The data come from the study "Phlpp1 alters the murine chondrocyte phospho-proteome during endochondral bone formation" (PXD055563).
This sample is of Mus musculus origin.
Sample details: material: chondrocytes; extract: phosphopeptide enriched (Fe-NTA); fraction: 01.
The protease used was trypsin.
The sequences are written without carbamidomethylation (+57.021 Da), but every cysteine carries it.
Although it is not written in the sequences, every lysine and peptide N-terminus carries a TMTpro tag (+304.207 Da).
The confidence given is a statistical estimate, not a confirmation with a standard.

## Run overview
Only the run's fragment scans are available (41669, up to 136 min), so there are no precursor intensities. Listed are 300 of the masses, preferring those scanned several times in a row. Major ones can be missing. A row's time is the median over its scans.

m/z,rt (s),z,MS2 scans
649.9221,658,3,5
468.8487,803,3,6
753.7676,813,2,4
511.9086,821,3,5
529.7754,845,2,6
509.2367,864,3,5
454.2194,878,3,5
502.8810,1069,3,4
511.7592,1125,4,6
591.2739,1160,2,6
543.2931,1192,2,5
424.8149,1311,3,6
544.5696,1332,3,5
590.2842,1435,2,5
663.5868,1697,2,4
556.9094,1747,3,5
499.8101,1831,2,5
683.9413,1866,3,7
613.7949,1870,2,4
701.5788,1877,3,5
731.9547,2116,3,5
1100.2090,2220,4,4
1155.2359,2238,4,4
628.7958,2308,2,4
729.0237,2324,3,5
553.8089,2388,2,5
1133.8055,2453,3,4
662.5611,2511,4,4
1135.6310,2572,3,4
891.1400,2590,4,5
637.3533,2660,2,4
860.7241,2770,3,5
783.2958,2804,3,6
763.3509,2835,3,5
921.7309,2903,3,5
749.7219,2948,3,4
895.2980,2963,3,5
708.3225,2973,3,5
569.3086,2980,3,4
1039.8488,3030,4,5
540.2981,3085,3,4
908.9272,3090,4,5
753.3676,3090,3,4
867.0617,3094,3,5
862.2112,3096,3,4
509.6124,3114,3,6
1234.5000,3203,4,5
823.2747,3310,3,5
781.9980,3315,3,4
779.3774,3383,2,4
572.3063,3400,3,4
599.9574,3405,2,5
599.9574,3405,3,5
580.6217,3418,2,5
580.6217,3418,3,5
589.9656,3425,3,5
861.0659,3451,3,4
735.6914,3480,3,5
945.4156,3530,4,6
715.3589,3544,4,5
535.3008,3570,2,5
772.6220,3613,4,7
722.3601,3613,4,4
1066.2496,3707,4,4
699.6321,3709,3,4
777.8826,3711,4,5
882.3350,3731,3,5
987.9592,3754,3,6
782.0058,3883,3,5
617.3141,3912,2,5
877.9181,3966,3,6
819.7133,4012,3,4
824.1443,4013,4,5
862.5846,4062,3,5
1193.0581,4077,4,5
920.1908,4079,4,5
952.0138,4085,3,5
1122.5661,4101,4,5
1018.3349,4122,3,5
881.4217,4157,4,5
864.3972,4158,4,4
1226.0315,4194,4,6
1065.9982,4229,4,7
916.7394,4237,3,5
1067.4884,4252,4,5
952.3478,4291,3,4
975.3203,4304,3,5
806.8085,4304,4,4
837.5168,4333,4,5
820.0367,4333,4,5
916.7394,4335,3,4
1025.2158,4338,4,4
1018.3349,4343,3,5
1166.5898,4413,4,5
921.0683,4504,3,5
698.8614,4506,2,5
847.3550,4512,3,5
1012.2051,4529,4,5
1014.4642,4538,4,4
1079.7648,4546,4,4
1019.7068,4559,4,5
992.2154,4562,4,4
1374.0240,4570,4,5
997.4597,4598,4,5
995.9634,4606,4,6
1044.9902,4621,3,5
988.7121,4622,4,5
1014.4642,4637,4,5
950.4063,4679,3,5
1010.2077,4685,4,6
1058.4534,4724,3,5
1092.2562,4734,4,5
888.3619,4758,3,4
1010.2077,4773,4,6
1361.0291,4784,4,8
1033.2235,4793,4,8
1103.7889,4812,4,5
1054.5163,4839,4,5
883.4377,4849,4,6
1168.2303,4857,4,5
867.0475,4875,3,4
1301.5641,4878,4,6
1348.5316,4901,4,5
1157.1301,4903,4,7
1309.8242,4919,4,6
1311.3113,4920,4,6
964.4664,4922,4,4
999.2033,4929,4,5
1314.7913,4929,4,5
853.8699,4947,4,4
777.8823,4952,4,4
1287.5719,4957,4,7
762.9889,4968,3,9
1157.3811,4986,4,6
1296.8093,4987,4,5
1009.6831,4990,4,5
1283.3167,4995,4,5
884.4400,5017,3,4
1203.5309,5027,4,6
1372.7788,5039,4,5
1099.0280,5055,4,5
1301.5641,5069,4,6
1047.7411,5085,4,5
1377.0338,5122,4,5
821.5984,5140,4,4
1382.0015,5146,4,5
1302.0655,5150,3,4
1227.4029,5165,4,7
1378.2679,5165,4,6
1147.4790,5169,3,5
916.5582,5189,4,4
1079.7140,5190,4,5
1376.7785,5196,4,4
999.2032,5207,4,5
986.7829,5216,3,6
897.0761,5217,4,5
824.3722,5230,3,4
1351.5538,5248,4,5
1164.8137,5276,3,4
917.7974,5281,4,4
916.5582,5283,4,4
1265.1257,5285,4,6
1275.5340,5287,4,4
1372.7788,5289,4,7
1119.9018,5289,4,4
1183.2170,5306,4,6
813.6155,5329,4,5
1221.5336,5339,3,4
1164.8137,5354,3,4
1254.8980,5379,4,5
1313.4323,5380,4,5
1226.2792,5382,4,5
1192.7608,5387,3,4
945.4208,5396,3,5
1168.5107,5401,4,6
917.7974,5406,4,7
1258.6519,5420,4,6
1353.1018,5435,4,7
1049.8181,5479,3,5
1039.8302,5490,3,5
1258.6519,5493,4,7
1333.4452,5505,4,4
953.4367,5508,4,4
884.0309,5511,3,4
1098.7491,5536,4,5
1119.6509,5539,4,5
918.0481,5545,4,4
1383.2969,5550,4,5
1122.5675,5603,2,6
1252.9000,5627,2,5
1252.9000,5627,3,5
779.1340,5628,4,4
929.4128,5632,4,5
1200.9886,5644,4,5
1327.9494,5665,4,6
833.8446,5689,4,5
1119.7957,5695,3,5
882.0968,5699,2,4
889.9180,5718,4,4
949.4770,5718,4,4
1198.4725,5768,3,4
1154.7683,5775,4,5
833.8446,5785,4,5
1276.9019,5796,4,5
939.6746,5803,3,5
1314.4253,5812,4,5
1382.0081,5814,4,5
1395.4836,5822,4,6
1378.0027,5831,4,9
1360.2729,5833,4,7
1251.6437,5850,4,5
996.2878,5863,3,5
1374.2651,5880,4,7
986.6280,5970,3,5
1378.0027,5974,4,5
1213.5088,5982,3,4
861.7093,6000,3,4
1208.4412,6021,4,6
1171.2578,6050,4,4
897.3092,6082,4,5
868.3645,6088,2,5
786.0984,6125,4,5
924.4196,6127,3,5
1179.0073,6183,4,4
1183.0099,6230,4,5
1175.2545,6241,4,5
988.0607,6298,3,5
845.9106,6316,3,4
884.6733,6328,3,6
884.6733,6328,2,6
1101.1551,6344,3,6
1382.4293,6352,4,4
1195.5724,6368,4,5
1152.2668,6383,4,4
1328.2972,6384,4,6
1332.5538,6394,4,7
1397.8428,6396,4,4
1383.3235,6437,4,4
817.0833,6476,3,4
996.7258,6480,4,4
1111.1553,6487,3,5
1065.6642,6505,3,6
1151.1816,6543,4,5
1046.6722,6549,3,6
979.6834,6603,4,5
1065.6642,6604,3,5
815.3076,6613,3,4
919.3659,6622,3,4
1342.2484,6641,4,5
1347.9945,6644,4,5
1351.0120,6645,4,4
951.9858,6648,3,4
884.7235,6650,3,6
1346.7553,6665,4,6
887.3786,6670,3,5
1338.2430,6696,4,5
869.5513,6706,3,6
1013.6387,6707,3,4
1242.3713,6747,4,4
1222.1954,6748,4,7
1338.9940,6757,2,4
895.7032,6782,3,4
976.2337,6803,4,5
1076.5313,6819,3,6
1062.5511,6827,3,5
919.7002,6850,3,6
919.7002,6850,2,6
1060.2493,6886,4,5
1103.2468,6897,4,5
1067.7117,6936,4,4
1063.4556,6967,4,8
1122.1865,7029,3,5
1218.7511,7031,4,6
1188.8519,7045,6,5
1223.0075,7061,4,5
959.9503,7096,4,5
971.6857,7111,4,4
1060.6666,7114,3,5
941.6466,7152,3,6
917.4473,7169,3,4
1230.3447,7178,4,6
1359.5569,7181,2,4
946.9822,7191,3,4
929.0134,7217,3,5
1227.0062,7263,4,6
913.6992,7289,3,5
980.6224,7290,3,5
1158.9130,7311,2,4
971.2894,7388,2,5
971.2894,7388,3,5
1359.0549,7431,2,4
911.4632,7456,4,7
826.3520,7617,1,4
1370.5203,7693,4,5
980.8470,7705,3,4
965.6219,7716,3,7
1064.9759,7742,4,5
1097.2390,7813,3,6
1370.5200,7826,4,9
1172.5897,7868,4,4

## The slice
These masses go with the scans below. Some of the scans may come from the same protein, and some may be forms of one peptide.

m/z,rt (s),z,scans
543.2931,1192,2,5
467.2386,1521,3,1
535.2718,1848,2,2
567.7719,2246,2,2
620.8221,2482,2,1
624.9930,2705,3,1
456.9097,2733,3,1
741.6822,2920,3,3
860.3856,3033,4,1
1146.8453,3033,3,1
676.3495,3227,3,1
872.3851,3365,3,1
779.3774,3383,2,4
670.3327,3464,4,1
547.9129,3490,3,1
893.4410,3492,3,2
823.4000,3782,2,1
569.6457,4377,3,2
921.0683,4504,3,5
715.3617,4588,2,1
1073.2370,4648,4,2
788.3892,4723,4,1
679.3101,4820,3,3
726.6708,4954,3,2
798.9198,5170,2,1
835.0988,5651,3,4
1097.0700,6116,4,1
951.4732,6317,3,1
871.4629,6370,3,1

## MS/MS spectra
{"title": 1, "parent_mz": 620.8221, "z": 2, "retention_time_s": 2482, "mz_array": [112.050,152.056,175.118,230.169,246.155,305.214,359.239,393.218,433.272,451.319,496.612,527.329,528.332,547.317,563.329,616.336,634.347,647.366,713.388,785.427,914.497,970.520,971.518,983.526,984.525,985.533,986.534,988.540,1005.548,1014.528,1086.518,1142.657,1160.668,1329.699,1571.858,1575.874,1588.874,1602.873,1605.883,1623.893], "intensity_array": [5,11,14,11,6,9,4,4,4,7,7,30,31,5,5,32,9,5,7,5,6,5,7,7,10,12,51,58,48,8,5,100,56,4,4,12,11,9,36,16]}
Proposed peptide: GAGGS(+79.97)PALAR [0.99]
Assigned peaks:
y1	175.12
y2	246.16
y3	359.24
y5	527.33
b2	433.27
b4	547.32
b5-H3PO4	616.34
b6-H3PO4	713.39
intact tag	305.21

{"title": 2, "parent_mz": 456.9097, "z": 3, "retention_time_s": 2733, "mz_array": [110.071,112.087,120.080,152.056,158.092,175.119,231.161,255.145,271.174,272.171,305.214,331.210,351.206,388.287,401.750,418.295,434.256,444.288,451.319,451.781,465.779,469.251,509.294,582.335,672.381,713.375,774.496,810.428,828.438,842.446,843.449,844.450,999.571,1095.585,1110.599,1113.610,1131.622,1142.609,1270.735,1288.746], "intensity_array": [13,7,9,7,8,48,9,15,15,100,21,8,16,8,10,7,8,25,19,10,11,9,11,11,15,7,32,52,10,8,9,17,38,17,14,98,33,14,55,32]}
Proposed peptide: RPMLQS(+79.97)PR [0.99]
Assigned peaks:
y1	175.12
y2	272.17
b1^2	231.16
b4^2	401.75
b5^2	465.78
y1-NH3	158.09
y2-NH3	255.15
y4-H3PO4	469.25
y5-H3PO4	582.34
y6-H3PO4	713.38
y7-H3PO4	810.43
b2-NH3^2	271.17
b3-NH3	672.38
b6-H3PO4	999.57
R-NH3 immonium	112.09
intact tag	305.21

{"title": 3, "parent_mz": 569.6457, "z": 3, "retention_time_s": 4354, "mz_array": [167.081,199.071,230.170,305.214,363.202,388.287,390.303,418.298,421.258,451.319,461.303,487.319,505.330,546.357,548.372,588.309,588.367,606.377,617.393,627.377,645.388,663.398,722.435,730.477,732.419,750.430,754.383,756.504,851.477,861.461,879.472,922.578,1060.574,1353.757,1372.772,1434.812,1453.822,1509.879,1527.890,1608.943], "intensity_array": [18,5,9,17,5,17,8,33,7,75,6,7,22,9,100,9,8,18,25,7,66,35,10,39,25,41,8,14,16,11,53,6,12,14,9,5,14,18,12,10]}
Proposed peptide: LSTGSELS(+79.97)PK [0.99]
Assigned peaks:
y1	451.32
y2	548.37
b1	418.30
b2	505.33
b3	606.38
b4	663.40
b5	750.43
b6	879.47
y3-H3PO4	617.39
y4-H3PO4	730.48
b2-H2O	487.32
b3-H2O	588.37
b4-H2O	645.39
b5-H2O	732.42
b6-H2O	861.46
a1	390.30
a5	722.44
a6	851.48
intact tag	305.21

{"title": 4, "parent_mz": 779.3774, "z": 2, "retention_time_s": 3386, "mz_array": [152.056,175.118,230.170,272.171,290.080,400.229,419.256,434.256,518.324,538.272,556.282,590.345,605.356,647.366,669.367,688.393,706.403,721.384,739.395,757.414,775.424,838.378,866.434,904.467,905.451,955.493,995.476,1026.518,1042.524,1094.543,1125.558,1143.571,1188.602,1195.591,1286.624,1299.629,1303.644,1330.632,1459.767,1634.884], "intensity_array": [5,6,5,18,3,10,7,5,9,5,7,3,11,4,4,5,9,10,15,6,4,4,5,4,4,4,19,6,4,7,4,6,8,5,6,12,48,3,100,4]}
Proposed peptide: EGVGEETLS(+79.97)PR [0.80]; EGVGEET(+79.97)LSPR [0.10]
Positional isomers that this scan does not fully resolve.
Assigned peaks for the leading candidate:
y1	175.12
y2	272.17
b1	434.26
b3	590.35
b4	647.37
b6	905.45
y10-H3PO4	1026.52
b9-H3PO4	1188.60

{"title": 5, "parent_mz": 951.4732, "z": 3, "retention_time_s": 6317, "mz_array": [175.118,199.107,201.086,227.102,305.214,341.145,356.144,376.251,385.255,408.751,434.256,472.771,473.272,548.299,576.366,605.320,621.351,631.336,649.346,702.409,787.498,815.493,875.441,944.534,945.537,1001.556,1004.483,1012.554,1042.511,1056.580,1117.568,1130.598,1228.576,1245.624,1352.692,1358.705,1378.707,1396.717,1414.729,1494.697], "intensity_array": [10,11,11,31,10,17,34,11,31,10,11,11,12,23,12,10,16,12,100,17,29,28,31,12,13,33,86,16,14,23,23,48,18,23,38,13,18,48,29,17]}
Proposed peptide: ENTPEELQLPENPYLQTS(+79.97)PLR [0.85]; ENTPEELQLPENPYLQT(+79.97)SPLR [0.10]
Positional isomers that this scan does not fully resolve.
Assigned peaks for the leading candidate:
y1	175.12
y3	385.26
y12	1494.70
b1	434.26
b2	548.30
b3	649.35
b5	875.44
b6	1004.48
b7	1117.57
b8	1245.62
b9	1358.71
y9-H3PO4	1056.58
y12-H3PO4	1396.72
b3-H2O	631.34
a3	621.35
int. TP	199.11
int. PE	227.10
int. PEN	341.15
int. PEE	356.14
intact tag	305.21

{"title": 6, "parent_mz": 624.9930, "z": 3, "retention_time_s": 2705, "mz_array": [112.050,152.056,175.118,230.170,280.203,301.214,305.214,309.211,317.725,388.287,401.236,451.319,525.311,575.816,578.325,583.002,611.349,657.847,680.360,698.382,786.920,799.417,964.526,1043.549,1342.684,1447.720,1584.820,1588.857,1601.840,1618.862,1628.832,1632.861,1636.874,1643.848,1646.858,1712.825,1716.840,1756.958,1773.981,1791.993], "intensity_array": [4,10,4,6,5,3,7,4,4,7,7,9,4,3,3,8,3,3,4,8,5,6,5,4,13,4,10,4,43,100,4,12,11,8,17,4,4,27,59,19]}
Proposed peptide: RRDS(+79.97)YLSCK [0.90]
Assigned peaks:
y1	451.32
y2	611.35
y3	698.38
b2^2	309.21
y3-H2O	680.36
y6-H3PO4	1043.55
y8-H3PO4^2	657.85
b4-H3PO4^2	401.24
b5-H3PO4	964.53
intact tag	305.21

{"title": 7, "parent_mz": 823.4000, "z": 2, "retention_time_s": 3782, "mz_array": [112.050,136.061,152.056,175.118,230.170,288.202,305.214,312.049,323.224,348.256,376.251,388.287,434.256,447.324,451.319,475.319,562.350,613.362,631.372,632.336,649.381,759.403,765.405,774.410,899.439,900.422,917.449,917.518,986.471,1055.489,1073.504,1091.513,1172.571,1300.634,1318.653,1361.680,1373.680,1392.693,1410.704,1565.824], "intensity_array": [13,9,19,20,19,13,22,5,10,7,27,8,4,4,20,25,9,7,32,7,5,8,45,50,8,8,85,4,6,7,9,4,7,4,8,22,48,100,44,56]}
Proposed peptide: AVSS(+79.97)PGMSQELR [0.99]
Assigned peaks:
y1	175.12
y2	288.20
y5	632.34
y8	917.45
b1	376.25
b2	475.32
b3	562.35
y8-H2O	899.44
y8-NH3	900.42
y9-H3PO4	986.47
y10-H3PO4	1073.50
y11-H3PO4	1172.57
b4-H3PO4	631.37
a1	348.26
a2	447.32
precursor-H3PO4^2	774.41
intact tag	305.21

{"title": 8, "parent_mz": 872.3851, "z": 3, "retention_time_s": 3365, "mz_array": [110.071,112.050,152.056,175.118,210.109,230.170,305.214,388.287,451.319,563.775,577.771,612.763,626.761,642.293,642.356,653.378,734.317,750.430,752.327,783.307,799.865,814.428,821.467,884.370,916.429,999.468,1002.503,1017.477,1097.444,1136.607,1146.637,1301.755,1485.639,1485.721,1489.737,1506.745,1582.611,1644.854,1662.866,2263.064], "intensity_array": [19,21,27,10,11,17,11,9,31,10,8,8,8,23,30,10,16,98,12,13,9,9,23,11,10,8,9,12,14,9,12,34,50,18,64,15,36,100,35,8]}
Proposed peptide: GS(+79.97)ETGSET(+79.97)HESDLAPSDK [0.20]; GSET(+79.97)GSET(+79.97)HESDLAPSDK [0.20]; GS(+79.97)ETGS(+79.97)ETHESDLAPSDK [0.15]; GSET(+79.97)GS(+79.97)ETHESDLAPSDK [0.15]
Positional isomers that this scan does not fully resolve.
Assigned peaks for the leading candidate:
y1	451.32
y3	653.38
y4	750.43
y5	821.47
y8	1136.61
b9-H3PO4^2	626.76
b14-H3PO4^2	884.37
H immonium	110.07
intact tag	305.21

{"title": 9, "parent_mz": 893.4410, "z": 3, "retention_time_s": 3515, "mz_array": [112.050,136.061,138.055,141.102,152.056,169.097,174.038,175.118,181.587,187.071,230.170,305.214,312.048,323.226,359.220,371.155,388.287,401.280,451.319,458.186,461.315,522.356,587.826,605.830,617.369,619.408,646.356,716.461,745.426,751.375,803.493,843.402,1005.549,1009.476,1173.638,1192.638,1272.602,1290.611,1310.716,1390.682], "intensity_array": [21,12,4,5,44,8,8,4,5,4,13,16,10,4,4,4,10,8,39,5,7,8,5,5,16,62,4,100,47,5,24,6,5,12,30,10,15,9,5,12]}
Proposed peptide: RSS(+79.97)QPS(+79.97)PTTVPASDSPPAK [0.50]; RS(+79.97)SQPS(+79.97)PTTVPASDSPPAK [0.45]
Positional isomers that this scan does not fully resolve.
Assigned peaks for the leading candidate:
y1	451.32
y2	522.36
y3	619.41
y4	716.46
y5	803.49
y7	1005.55
y9	1173.64
b1	461.32
b4	843.40
b3-H3PO4	617.37
b4-H3PO4	745.43
b6-H3PO4	1009.48
int. PA-CO	141.10
int. PA	169.10
int. PASD	371.16
int. PASDS	458.19
intact tag	305.21

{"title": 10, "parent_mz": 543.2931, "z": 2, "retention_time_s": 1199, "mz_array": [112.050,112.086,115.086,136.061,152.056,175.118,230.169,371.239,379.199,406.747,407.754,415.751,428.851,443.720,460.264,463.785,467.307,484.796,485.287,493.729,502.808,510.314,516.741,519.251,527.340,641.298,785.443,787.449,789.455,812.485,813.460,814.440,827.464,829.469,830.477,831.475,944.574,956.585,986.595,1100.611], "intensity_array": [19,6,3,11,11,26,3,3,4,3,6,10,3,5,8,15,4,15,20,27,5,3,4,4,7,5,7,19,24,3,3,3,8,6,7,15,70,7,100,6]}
Proposed peptide: unknown

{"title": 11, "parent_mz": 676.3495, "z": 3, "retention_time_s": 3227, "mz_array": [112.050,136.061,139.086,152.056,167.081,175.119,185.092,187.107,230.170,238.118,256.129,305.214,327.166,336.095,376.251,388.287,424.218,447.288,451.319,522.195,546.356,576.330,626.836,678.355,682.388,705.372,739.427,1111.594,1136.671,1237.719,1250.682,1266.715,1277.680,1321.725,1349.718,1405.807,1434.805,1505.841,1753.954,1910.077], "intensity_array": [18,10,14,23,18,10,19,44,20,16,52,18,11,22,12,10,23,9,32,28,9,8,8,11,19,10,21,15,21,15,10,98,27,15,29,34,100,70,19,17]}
Proposed peptide: AAEEKEPAAPAS(+79.97)PA [0.99]
Assigned peaks:
y2	187.11
y5	522.20
b1	376.25
b2	447.29
b3	576.33
b4	705.37
b6	1266.72
b7^2	682.39
b8	1434.81
b9	1505.84
y3-H3PO4	256.13
y3-H2O	336.10
y4-H3PO4	327.17
y5-H3PO4	424.22
intact tag	305.21

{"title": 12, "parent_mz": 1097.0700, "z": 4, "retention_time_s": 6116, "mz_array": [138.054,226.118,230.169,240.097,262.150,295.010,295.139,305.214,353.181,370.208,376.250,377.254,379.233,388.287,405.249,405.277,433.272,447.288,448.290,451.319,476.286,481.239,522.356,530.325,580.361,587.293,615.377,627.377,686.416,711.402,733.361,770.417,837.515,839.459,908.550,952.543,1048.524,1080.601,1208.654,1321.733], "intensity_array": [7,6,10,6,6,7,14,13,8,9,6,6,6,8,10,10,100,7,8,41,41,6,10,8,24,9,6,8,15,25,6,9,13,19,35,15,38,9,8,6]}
Proposed peptide: QPPPLAPQS(+79.97)PQGGVLGGGSSNQQQQIQLQQLQMEK [0.75]; QPPPLAPQSPQGGVLGGGS(+79.97)SNQQQQIQLQQLQMEK [0.05]; QPPPLAPQSPQGGVLGGGSS(+79.97)NQQQQIQLQQLQMEK [0.05]
Positional isomers that this scan does not fully resolve.
Assigned peaks for the leading candidate:
y1	451.32
y2	580.36
y3	711.40
y4	839.46
y5	952.54
y6	1080.60
y7	1208.65
y8	1321.73
b1	433.27
b2	530.33
b3	627.38
b5	837.52
b6	908.55
a1	405.28
int. PQ	226.12
int. QQI	370.21
int. PPLA	379.23
int. PPPL	405.25
int. PPPLA	476.29
intact tag	305.21

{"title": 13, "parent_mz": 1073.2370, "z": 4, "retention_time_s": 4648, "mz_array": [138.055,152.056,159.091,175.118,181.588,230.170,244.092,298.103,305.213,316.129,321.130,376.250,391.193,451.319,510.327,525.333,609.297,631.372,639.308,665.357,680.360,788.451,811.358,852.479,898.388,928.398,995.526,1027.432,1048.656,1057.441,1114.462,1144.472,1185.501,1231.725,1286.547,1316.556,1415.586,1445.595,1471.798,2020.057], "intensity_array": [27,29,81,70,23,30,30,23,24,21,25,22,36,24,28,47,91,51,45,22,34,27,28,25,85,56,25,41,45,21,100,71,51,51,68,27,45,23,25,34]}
Proposed peptide: TAAKS(+79.97)PDLSNQNSDQANEEWETASESSDFASER [0.60]; T(+79.97)AAKSPDLSNQNSDQANEEWETASESSDFASER [0.35]
Positional isomers that this scan does not fully resolve.
Assigned peaks for the leading candidate:
y1	175.12
y3	391.19
y5	609.30
y7	811.36
y8	898.39
y9	1027.43
y10	1114.46
y11	1185.50
y12	1286.55
y13	1415.59
y20^2	1144.47
b7^2	680.36
b5-H3PO4^2	525.33
b7-H3PO4^2	631.37
b10-H3PO4^2	788.45
b11-H3PO4^2	852.48
b14-H3PO4	2020.06
int. DQ	244.09
int. EW	316.13
W immonium	159.09
intact tag	305.21

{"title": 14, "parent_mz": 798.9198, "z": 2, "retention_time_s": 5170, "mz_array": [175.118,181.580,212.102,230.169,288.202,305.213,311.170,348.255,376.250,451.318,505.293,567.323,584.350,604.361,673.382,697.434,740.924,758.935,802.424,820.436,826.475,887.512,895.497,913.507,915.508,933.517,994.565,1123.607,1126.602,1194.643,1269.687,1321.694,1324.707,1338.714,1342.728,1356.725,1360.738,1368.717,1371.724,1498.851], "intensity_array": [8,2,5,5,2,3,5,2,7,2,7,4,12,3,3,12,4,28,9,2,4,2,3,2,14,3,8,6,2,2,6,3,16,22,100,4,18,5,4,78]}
Proposed peptide: AEVS(+79.97)ELPNVVR [0.99]
Assigned peaks:
y1	175.12
y5	584.35
y6	697.43
y7	826.48
b1	376.25
b2	505.29
b3	604.36
y5-NH3	567.32
y8-H3PO4	895.50
y9-H3PO4	994.57
y10-H3PO4	1123.61
b4-H3PO4	673.38
b5-H3PO4	802.42
b6-H3PO4	915.51
b8-H3PO4	1126.60
a1	348.26
int. PNV	311.17
intact tag	305.21

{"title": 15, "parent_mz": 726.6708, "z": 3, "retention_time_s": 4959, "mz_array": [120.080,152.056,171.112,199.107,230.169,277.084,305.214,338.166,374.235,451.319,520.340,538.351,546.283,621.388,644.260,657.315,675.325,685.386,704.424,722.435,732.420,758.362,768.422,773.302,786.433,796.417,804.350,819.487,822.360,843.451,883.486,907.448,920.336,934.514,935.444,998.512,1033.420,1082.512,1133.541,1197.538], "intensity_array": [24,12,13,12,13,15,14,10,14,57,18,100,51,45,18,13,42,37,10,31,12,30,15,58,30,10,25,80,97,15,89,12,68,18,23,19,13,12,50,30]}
Proposed peptide: S(+79.97)GDEM(+15.99)IFDPTM(+15.99)SK [0.99]
Assigned peaks:
y1	451.32
y2	538.35
y3	685.39
y4	786.43
y5	883.49
y6	998.51
b3	644.26
b4	773.30
b5	920.34
b6	1033.42
y2-H2O	520.34
y3-CH4SO	621.39
y4-CH4SO	722.44
y4-H2O	768.42
y5-CH4SO	819.49
y6-CH4SO	934.51
b3-H3PO4	546.28
b4-H3PO4	675.33
b5-H3PO4	822.36
b6-H3PO4	935.44
b7-H3PO4	1082.51
b8-H3PO4	1197.54
int. PT-CO	171.11
int. PT	199.11
int. EM(+15.99)	277.08
F immonium	120.08
intact tag	305.21

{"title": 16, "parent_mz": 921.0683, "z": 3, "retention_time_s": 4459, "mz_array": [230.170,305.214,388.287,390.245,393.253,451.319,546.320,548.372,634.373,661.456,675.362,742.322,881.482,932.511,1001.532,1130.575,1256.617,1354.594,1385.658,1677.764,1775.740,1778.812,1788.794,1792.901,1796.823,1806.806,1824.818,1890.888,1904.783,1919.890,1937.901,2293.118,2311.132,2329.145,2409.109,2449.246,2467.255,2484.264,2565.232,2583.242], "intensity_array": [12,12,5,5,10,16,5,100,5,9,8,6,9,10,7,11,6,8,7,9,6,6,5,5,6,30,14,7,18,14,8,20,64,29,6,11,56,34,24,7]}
Proposed peptide: TAS(+79.97)ETRS(+79.97)EGSEY(+79.97)EEIPK [0.15]; TAS(+79.97)ETRSEGS(+79.97)EY(+79.97)EEIPK [0.15]; TAS(+79.97)ETRS(+79.97)EGS(+79.97)EYEEIPK [0.15]; T(+79.97)ASETRSEGS(+79.97)EY(+79.97)EEIPK [0.10]
Positional isomers that this scan does not fully resolve.
Assigned peaks for the leading candidate:
y1	451.32
y2	548.37
y3	661.46
y13-H3PO4	1890.89
b3-H3PO4	546.32
b4-H3PO4	675.36
b6-H3PO4	932.51
intact tag	305.21

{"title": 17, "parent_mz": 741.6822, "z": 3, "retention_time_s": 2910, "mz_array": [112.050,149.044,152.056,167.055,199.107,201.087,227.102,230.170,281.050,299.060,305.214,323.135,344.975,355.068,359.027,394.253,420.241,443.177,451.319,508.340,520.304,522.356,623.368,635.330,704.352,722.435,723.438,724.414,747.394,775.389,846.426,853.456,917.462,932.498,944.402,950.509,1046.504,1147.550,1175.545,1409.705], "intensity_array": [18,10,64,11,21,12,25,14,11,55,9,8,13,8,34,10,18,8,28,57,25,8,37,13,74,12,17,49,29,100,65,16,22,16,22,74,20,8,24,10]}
Proposed peptide: DSQS(+79.97)AAAEEPETDGK [0.98]
Assigned peaks:
y1	451.32
y2	508.34
y3	623.37
y4	724.41
y5	853.46
y6	950.51
b1	420.24
b3	635.33
b6	944.40
y6-H2O	932.50
b4-H3PO4	704.35
b5-H3PO4	775.39
b6-H3PO4	846.43
b7-H3PO4	917.46
b8-H3PO4	1046.50
b9-H3PO4	1175.55
int. EP-CO	199.11
int. AE	201.09
int. EP	227.10
int. PETD	443.18
intact tag	305.21

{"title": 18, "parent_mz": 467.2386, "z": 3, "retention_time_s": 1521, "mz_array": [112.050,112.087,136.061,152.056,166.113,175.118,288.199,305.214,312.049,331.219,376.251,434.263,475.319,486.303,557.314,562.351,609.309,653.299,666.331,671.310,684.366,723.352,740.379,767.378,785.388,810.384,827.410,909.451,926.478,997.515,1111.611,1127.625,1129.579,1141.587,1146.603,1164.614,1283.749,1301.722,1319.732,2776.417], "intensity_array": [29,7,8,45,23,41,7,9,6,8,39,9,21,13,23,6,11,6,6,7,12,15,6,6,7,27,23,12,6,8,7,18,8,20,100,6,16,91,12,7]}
Proposed peptide: AVSGGS(+79.97)PERR [0.99]
Assigned peaks:
y1	175.12
y2	331.22
y2^2	166.11
y4	557.31
b1	376.25
b2	475.32
b3	562.35
y7-H3PO4	740.38
y8-H3PO4	827.41
y9-H3PO4	926.48
R-NH3 immonium	112.09
intact tag	305.21

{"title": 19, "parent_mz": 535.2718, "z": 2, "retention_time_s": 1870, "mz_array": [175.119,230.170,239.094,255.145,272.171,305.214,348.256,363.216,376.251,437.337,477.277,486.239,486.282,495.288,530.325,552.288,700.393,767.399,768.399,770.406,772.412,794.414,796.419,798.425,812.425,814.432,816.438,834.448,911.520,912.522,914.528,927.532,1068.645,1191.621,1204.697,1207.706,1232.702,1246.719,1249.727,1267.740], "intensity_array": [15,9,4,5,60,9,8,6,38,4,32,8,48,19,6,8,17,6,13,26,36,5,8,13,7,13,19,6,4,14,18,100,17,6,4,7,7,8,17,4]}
Proposed peptide: APGTS(+79.97)PR [0.95]
Assigned peaks:
y1	175.12
y2	272.17
b1	376.25
b3	530.33
y2-NH3	255.15
b5-H3PO4	700.39
a1	348.26
precursor-H3PO4^2	486.28
intact tag	305.21

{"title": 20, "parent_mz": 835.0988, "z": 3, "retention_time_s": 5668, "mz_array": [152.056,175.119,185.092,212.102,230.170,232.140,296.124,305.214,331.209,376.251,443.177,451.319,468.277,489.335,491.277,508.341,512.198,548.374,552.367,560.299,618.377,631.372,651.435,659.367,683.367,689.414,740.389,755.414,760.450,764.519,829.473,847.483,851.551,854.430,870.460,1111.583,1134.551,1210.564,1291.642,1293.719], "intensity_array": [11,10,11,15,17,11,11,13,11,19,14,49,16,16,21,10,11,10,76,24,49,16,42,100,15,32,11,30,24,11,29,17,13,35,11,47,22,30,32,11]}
Proposed peptide: ADS(+79.97)VPNLEPSEESLVTK [0.99]
Assigned peaks:
y1	451.32
y2	552.37
y3	651.44
y4	764.52
y5	851.55
y9	1293.72
b1	376.25
b2	491.28
b8	1210.56
b3-H3PO4	560.30
b4-H3PO4	659.37
b6-H3PO4	870.46
int. PS	185.09
int. PN	212.10
int. EPSE	443.18
intact tag	305.21

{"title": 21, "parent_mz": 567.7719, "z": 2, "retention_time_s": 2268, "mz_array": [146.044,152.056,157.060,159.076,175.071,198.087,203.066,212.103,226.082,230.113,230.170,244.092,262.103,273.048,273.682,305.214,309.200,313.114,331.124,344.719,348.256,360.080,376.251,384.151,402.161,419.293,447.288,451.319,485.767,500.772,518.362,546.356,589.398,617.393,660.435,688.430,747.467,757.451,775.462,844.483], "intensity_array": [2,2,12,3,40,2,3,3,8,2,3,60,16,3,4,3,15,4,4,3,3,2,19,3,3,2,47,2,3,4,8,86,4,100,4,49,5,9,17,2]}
Proposed peptide: AAVAASSS(+79.97)S [0.55]; AAVAASSSS(+79.97) [0.40]
Positional isomers that this scan does not fully resolve.
Assigned peaks for the leading candidate:
y2	273.05
y3	360.08
b1	376.25
b2	447.29
b3	546.36
b4	617.39
b5	688.43
b6	775.46
y2-H3PO4	175.07
y3-H3PO4	262.10
b6-H2O	757.45
b7-H2O	844.48
a1	348.26
a2	419.29
a3	518.36
a4	589.40
a5	660.44
a6	747.47
int. AS	159.08
int. AAS-H2O	212.10
int. AAS	230.11
intact tag	305.21

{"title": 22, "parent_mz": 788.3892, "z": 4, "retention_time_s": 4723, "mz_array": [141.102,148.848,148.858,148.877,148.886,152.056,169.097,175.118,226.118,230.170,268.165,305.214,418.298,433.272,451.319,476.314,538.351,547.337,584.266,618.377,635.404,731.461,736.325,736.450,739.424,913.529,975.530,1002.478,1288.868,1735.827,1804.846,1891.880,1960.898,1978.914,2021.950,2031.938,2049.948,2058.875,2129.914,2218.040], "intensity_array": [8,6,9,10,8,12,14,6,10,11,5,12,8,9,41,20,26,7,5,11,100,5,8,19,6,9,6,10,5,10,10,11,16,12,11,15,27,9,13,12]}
Proposed peptide: LEAIEDDSGRETDS(+79.97)SSAPAVTPSK [0.50]; LEAIEDDSGRETDSS(+79.97)SAPAVTPSK [0.20]; LEAIEDDSGRETDSSS(+79.97)APAVTPSK [0.10]; LEAIEDDS(+79.97)GRETDSSSAPAVTPSK [0.10]
Positional isomers that this scan does not fully resolve.
Assigned peaks for the leading candidate:
y1	451.32
y2	538.35
y3	635.40
y4	736.45
b1	418.30
b2	547.34
b3	618.38
b4	731.46
b6	975.53
b13	1735.83
b14-H3PO4	1804.85
b15-H3PO4	1891.88
b16-H3PO4	1978.91
b16-H2O	2058.88
b17-H3PO4	2049.95
b17-H2O	2129.91
b19-H3PO4	2218.04
int. AP-CO	141.10
int. AP	169.10
int. PAV	268.17
intact tag	305.21

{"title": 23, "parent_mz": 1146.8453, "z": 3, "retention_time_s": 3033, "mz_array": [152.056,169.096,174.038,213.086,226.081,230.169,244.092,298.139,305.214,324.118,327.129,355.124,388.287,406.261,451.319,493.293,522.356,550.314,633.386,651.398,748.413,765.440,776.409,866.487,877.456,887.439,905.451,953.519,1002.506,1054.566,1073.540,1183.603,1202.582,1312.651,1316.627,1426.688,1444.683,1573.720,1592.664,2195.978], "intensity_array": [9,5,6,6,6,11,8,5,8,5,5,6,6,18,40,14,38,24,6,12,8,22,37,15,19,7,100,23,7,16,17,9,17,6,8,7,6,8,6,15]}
Proposed peptide: TSGPEEPAENQEET(+79.97)ENEETSTNEAK [0.99]
Assigned peaks:
y1	451.32
y2	522.36
y3	651.40
y4	765.44
y5	866.49
y6	953.52
y7	1054.57
y8	1183.60
y9	1312.65
y10	1426.69
b1	406.26
b2	493.29
b3	550.31
b5	776.41
b6	905.45
b7	1002.51
b8	1073.54
b9	1202.58
b10	1316.63
b11	1444.68
b12	1573.72
y3-H2O	633.39
y4-NH3	748.41
b6-H2O	887.44
a6	877.46
int. PA	169.10
int. EN-H2O	226.08
int. EN	244.09
int. EPA	298.14
intact tag	305.21

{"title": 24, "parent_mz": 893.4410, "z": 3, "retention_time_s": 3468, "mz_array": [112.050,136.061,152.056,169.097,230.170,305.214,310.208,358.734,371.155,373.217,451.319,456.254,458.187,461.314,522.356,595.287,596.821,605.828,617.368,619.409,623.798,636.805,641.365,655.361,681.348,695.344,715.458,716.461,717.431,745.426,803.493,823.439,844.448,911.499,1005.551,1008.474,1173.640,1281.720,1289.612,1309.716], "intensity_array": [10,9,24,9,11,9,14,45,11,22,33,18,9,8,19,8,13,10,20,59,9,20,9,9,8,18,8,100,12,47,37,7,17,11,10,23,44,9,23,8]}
Proposed peptide: RSS(+79.97)QPS(+79.97)PTTVPASDSPPAK [0.50]; RS(+79.97)SQPS(+79.97)PTTVPASDSPPAK [0.25]; RSS(+79.97)QPSPTT(+79.97)VPASDSPPAK [0.05]; RSS(+79.97)QPSPT(+79.97)TVPASDSPPAK [0.05]
Positional isomers that this scan does not fully resolve.
Assigned peaks for the leading candidate:
y1	451.32
y2	522.36
y3	619.41
y3^2	310.21
y4	716.46
y4^2	358.73
y5	803.49
y7	1005.55
y9	1173.64
b1	461.31
b3-H3PO4	617.37
b4-H3PO4	745.43
b4-H3PO4^2	373.22
int. PA	169.10
int. PASD	371.16
int. PASDS	458.19
intact tag	305.21

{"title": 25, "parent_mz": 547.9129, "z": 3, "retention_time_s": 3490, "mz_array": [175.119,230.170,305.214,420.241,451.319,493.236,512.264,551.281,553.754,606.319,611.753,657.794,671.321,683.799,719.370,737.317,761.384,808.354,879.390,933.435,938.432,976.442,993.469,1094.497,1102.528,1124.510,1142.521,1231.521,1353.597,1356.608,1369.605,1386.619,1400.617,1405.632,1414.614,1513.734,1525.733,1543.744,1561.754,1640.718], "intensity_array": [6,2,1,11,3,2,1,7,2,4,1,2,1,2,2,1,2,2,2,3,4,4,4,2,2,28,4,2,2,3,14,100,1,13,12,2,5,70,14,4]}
Proposed peptide: no peptide assigned

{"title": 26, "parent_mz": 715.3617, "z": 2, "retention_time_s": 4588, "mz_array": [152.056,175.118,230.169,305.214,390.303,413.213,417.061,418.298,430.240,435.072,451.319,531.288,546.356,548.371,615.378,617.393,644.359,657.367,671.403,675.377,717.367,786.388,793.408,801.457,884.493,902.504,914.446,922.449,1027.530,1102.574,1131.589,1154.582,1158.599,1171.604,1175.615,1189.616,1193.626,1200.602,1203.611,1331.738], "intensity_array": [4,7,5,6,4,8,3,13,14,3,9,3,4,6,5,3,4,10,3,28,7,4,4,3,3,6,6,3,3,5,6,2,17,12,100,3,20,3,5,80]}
Proposed peptide: LQS(+79.97)WTPASR [0.99]
Assigned peaks:
y1	175.12
y4	430.24
y5	531.29
y6	717.37
b1	418.30
b2	546.36
y4-NH3	413.21
y7-H3PO4	786.39
y8-H3PO4	914.45
b3-H3PO4	615.38
b4-H3PO4	801.46
b5-H3PO4	902.50
a1	390.30
intact tag	305.21

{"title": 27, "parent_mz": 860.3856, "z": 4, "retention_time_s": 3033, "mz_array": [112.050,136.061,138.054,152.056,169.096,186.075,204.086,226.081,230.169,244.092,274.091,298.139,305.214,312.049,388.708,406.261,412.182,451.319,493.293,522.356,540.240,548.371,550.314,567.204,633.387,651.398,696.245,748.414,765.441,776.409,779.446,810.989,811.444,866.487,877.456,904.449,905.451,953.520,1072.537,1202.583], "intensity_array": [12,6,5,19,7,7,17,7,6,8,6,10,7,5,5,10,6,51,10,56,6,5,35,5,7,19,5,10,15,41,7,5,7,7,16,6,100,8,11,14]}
Proposed peptide: TSGPEEPAENQEET(+79.97)ENEETSTNEAK [0.50]; TSGPEEPAENQEETENEET(+79.97)STNEAK [0.45]; TSGPEEPAENQEETENEETS(+79.97)TNEAK [0.05]
Positional isomers that this scan does not fully resolve.
Assigned peaks for the leading candidate:
y1	451.32
y2	522.36
y3	651.40
y4	765.44
y5	866.49
y6	953.52
b1	406.26
b2	493.29
b3	550.31
b5	776.41
b6	905.45
b9	1202.58
y3-H2O	633.39
y4-NH3	748.41
a6	877.46
int. PA	169.10
int. EN-H2O	226.08
int. EN	244.09
int. EPA	298.14
int. PAEN	412.18
int. PAENQ	540.24
intact tag	305.21

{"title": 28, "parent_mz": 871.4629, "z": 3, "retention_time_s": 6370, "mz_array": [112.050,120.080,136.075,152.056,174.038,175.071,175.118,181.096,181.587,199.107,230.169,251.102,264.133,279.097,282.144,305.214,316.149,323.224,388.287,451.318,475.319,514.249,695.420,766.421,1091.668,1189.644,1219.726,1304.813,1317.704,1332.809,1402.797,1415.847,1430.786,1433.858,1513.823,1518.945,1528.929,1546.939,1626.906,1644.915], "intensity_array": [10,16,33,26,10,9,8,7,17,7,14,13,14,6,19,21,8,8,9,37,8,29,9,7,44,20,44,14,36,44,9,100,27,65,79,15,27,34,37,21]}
Proposed peptide: KLS(+79.97)GDQITLPTTVDYSSV [0.90]
Assigned peaks:
b5	1189.64
b6	1317.70
b7	1430.79
b8^2	766.42
b9	1644.92
b5-H3PO4	1091.67
b6-H3PO4	1219.73
b7-H3PO4	1332.81
b8-H3PO4	1433.86
b8-H2O	1513.82
b9-H3PO4	1546.94
b9-H2O	1626.91
a7	1402.80
int. SS	175.07
int. PT-H2O	181.10
int. PT	199.11
int. YS	251.10
int. DY	279.10
int. TVD	316.15
int. PTTVD	514.25
Y immonium	136.08
intact tag	305.21

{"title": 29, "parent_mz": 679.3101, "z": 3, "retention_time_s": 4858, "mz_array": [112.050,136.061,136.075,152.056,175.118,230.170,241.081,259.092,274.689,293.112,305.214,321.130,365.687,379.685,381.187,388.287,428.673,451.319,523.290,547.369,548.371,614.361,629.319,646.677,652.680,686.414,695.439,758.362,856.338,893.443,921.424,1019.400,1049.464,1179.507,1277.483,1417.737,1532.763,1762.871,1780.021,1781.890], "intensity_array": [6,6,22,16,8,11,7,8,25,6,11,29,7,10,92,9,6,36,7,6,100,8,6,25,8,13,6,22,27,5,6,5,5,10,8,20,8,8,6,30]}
Proposed peptide: S(+79.97)EGS(+79.97)EYEEIPK [0.98]
Assigned peaks:
y1	451.32
y2	548.37
y2^2	274.69
b5-H3PO4	856.34
b6-H3PO4	1019.40
b8-H3PO4	1277.48
Y immonium	136.08
intact tag	305.21

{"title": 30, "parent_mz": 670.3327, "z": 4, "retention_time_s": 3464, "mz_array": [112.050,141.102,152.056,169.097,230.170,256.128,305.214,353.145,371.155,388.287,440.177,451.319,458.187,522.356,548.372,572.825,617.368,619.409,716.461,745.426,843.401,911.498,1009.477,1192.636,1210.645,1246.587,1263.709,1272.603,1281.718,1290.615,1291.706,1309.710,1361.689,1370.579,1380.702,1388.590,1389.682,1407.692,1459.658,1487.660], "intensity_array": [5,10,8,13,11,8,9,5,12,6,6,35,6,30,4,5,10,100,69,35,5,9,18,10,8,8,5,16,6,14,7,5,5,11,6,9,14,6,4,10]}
Proposed peptide: RSS(+79.97)QPS(+79.97)PTTVPASDSPPAK [0.45]; RS(+79.97)SQPS(+79.97)PTTVPASDSPPAK [0.40]
Positional isomers that this scan does not fully resolve.
Assigned peaks for the leading candidate:
y1	451.32
y2	522.36
y3	619.41
y4	716.46
b4	843.40
b3-H3PO4	617.37
b4-H3PO4	745.43
b6-H3PO4	1009.48
b9-H2O	1388.59
b10-H3PO4	1407.69
b10-H2O	1487.66
int. PA-CO	141.10
int. PA	169.10
int. PAS	256.13
int. PASD	371.16
int. PASDS	458.19
intact tag	305.21

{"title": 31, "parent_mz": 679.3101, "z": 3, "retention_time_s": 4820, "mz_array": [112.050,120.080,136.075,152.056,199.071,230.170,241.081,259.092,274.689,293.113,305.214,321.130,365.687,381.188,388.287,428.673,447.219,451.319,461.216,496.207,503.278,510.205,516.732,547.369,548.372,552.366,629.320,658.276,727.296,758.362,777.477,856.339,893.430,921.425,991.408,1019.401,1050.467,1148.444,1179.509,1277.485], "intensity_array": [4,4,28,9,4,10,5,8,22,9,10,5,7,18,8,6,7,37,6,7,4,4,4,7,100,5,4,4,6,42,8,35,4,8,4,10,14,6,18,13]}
Same precursor as scan 29. Recurring here: that scan's y1, y2 and y2^2.
Proposed peptide: S(+79.97)EGS(+79.97)EYEEIPK [0.65]; S(+79.97)EGS(+79.97)EYEELPK [0.35]
I/L variants: identical fragment masses.
Assigned peaks for the leading candidate:
y1	451.32
y2	548.37
y2^2	274.69
b3	658.28
b2-H3PO4	503.28
b4-H3PO4	727.30
b5-H3PO4	856.34
b6-H3PO4	1019.40
b7-H3PO4	1148.44
b8-H3PO4	1277.49
int. EE-H2O	241.08
int. EE	259.09
int. EY	293.11
Y immonium	136.08
intact tag	305.21

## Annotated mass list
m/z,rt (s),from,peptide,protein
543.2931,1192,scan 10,no label,-
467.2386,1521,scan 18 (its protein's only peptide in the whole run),AVSGGS(+79.97)PERR,Ccdc120 (rests on one peptide)
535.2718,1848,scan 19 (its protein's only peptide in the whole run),APGTS(+79.97)PR,Agap3 (rests on one peptide)
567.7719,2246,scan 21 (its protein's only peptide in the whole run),AAVAASSS(+79.97)S (site uncertain),Arid1b (or a close relative) (rests on one peptide)
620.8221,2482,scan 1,GAGGS(+79.97)PALAR,Map7d1
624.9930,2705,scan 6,RRDS(+79.97)YLSCK,Gtse1
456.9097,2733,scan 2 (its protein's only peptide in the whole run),RPMLQS(+79.97)PR,Klhl5 (rests on one peptide)
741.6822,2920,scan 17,DSQS(+79.97)AAAEEPETDGK,Prrc2a
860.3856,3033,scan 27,TSGPEEPAENQEET(+79.97)ENEETSTNEAK (site uncertain),Lnpk
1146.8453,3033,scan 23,TSGPEEPAENQEET(+79.97)ENEETSTNEAK,Lnpk
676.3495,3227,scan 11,AAEEKEPAAPAS(+79.97)PA,Map7d1
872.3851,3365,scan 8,GS(+79.97)ETGSET(+79.97)HESDLAPSDK (only a guess),"Prrc2a, if the peptide is right"
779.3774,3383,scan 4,EGVGEETLS(+79.97)PR (site uncertain),Cgnl1
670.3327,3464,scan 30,RSS(+79.97)QPS(+79.97)PTTVPASDSPPAK (site uncertain),Map7d1
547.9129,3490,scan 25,no label,-
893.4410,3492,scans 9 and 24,RSS(+79.97)QPS(+79.97)PTTVPASDSPPAK (site uncertain),Map7d1
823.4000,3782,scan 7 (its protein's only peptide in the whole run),AVSS(+79.97)PGMSQELR,Yap1 (rests on one peptide)
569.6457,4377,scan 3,LSTGSELS(+79.97)PK,Map7d1
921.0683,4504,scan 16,TAS(+79.97)ETRS(+79.97)EGSEY(+79.97)EEIPK (only a guess),"Prrc2a, if the peptide is right"
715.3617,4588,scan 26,LQS(+79.97)WTPASR,Gtse1
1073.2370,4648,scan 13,TAAKS(+79.97)PDLSNQNSDQANEEWETASESSDFASER (site uncertain),Prrc2a
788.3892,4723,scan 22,LEAIEDDSGRETDS(+79.97)SSAPAVTPSK (site uncertain),Usp14
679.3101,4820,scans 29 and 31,S(+79.97)EGS(+79.97)EYEEIPK,Prrc2a
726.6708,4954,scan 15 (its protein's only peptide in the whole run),S(+79.97)GDEM(+15.99)IFDPTM(+15.99)SK,Eif2s2 (rests on one peptide)
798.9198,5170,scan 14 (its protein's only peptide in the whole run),AEVS(+79.97)ELPNVVR,Gars1 (rests on one peptide)
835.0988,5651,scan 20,ADS(+79.97)VPNLEPSEESLVTK,Lnpk
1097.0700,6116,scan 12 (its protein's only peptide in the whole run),QPPPLAPQS(+79.97)PQGGVLGGGSSNQQQQIQLQQLQMEK (site uncertain),Yap1 (rests on one peptide)
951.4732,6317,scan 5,ENTPEELQLPENPYLQTS(+79.97)PLR (site uncertain),Cgnl1
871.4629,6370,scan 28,KLS(+79.97)GDQITLPTTVDYSSV,Ebag9

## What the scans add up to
- Scans 1, 3, 9, 11, 24 and 30: 4 peptides of MAP7 domain-containing protein 1 (Map7d1, A2AJI0). These scans cover residues 113-131, 397-406, 453-462 and 533-546 of its 846 residues.
- Scans 4 and 5: 2 peptides of Cingulin-like protein 1 (Cgnl1, Q6AW69). These scans cover residues 96-116 and 244-254 of its 1297 residues.
- Scans 6 and 26: 2 peptides of G2 and S phase-expressed protein 1 (Gtse1, Q8R080). These scans cover residues 431-439 and 474-482 of its 741 residues.
- Scans 7 and 12: 2 peptides of Transcriptional coactivator YAP1 (Yap1, P46938). These scans cover residues 266-300 and 349-360 of its 488 residues.
- Scans 13, 17, 29 and 31: 3 peptides of Protein PRRC2A (Prrc2a, Q7TSC1). These scans cover residues 360-374, 1087-1097 and 1298-1330 of its 2158 residues. Scans 8 and 16 may belong here too.
- Scans 20, 23 and 27: 2 peptides of Endoplasmic reticulum junction formation protein lunapark (Lnpk, Q7TQ95). These scans cover residues 379-403 and 409-425 of its 425 residues.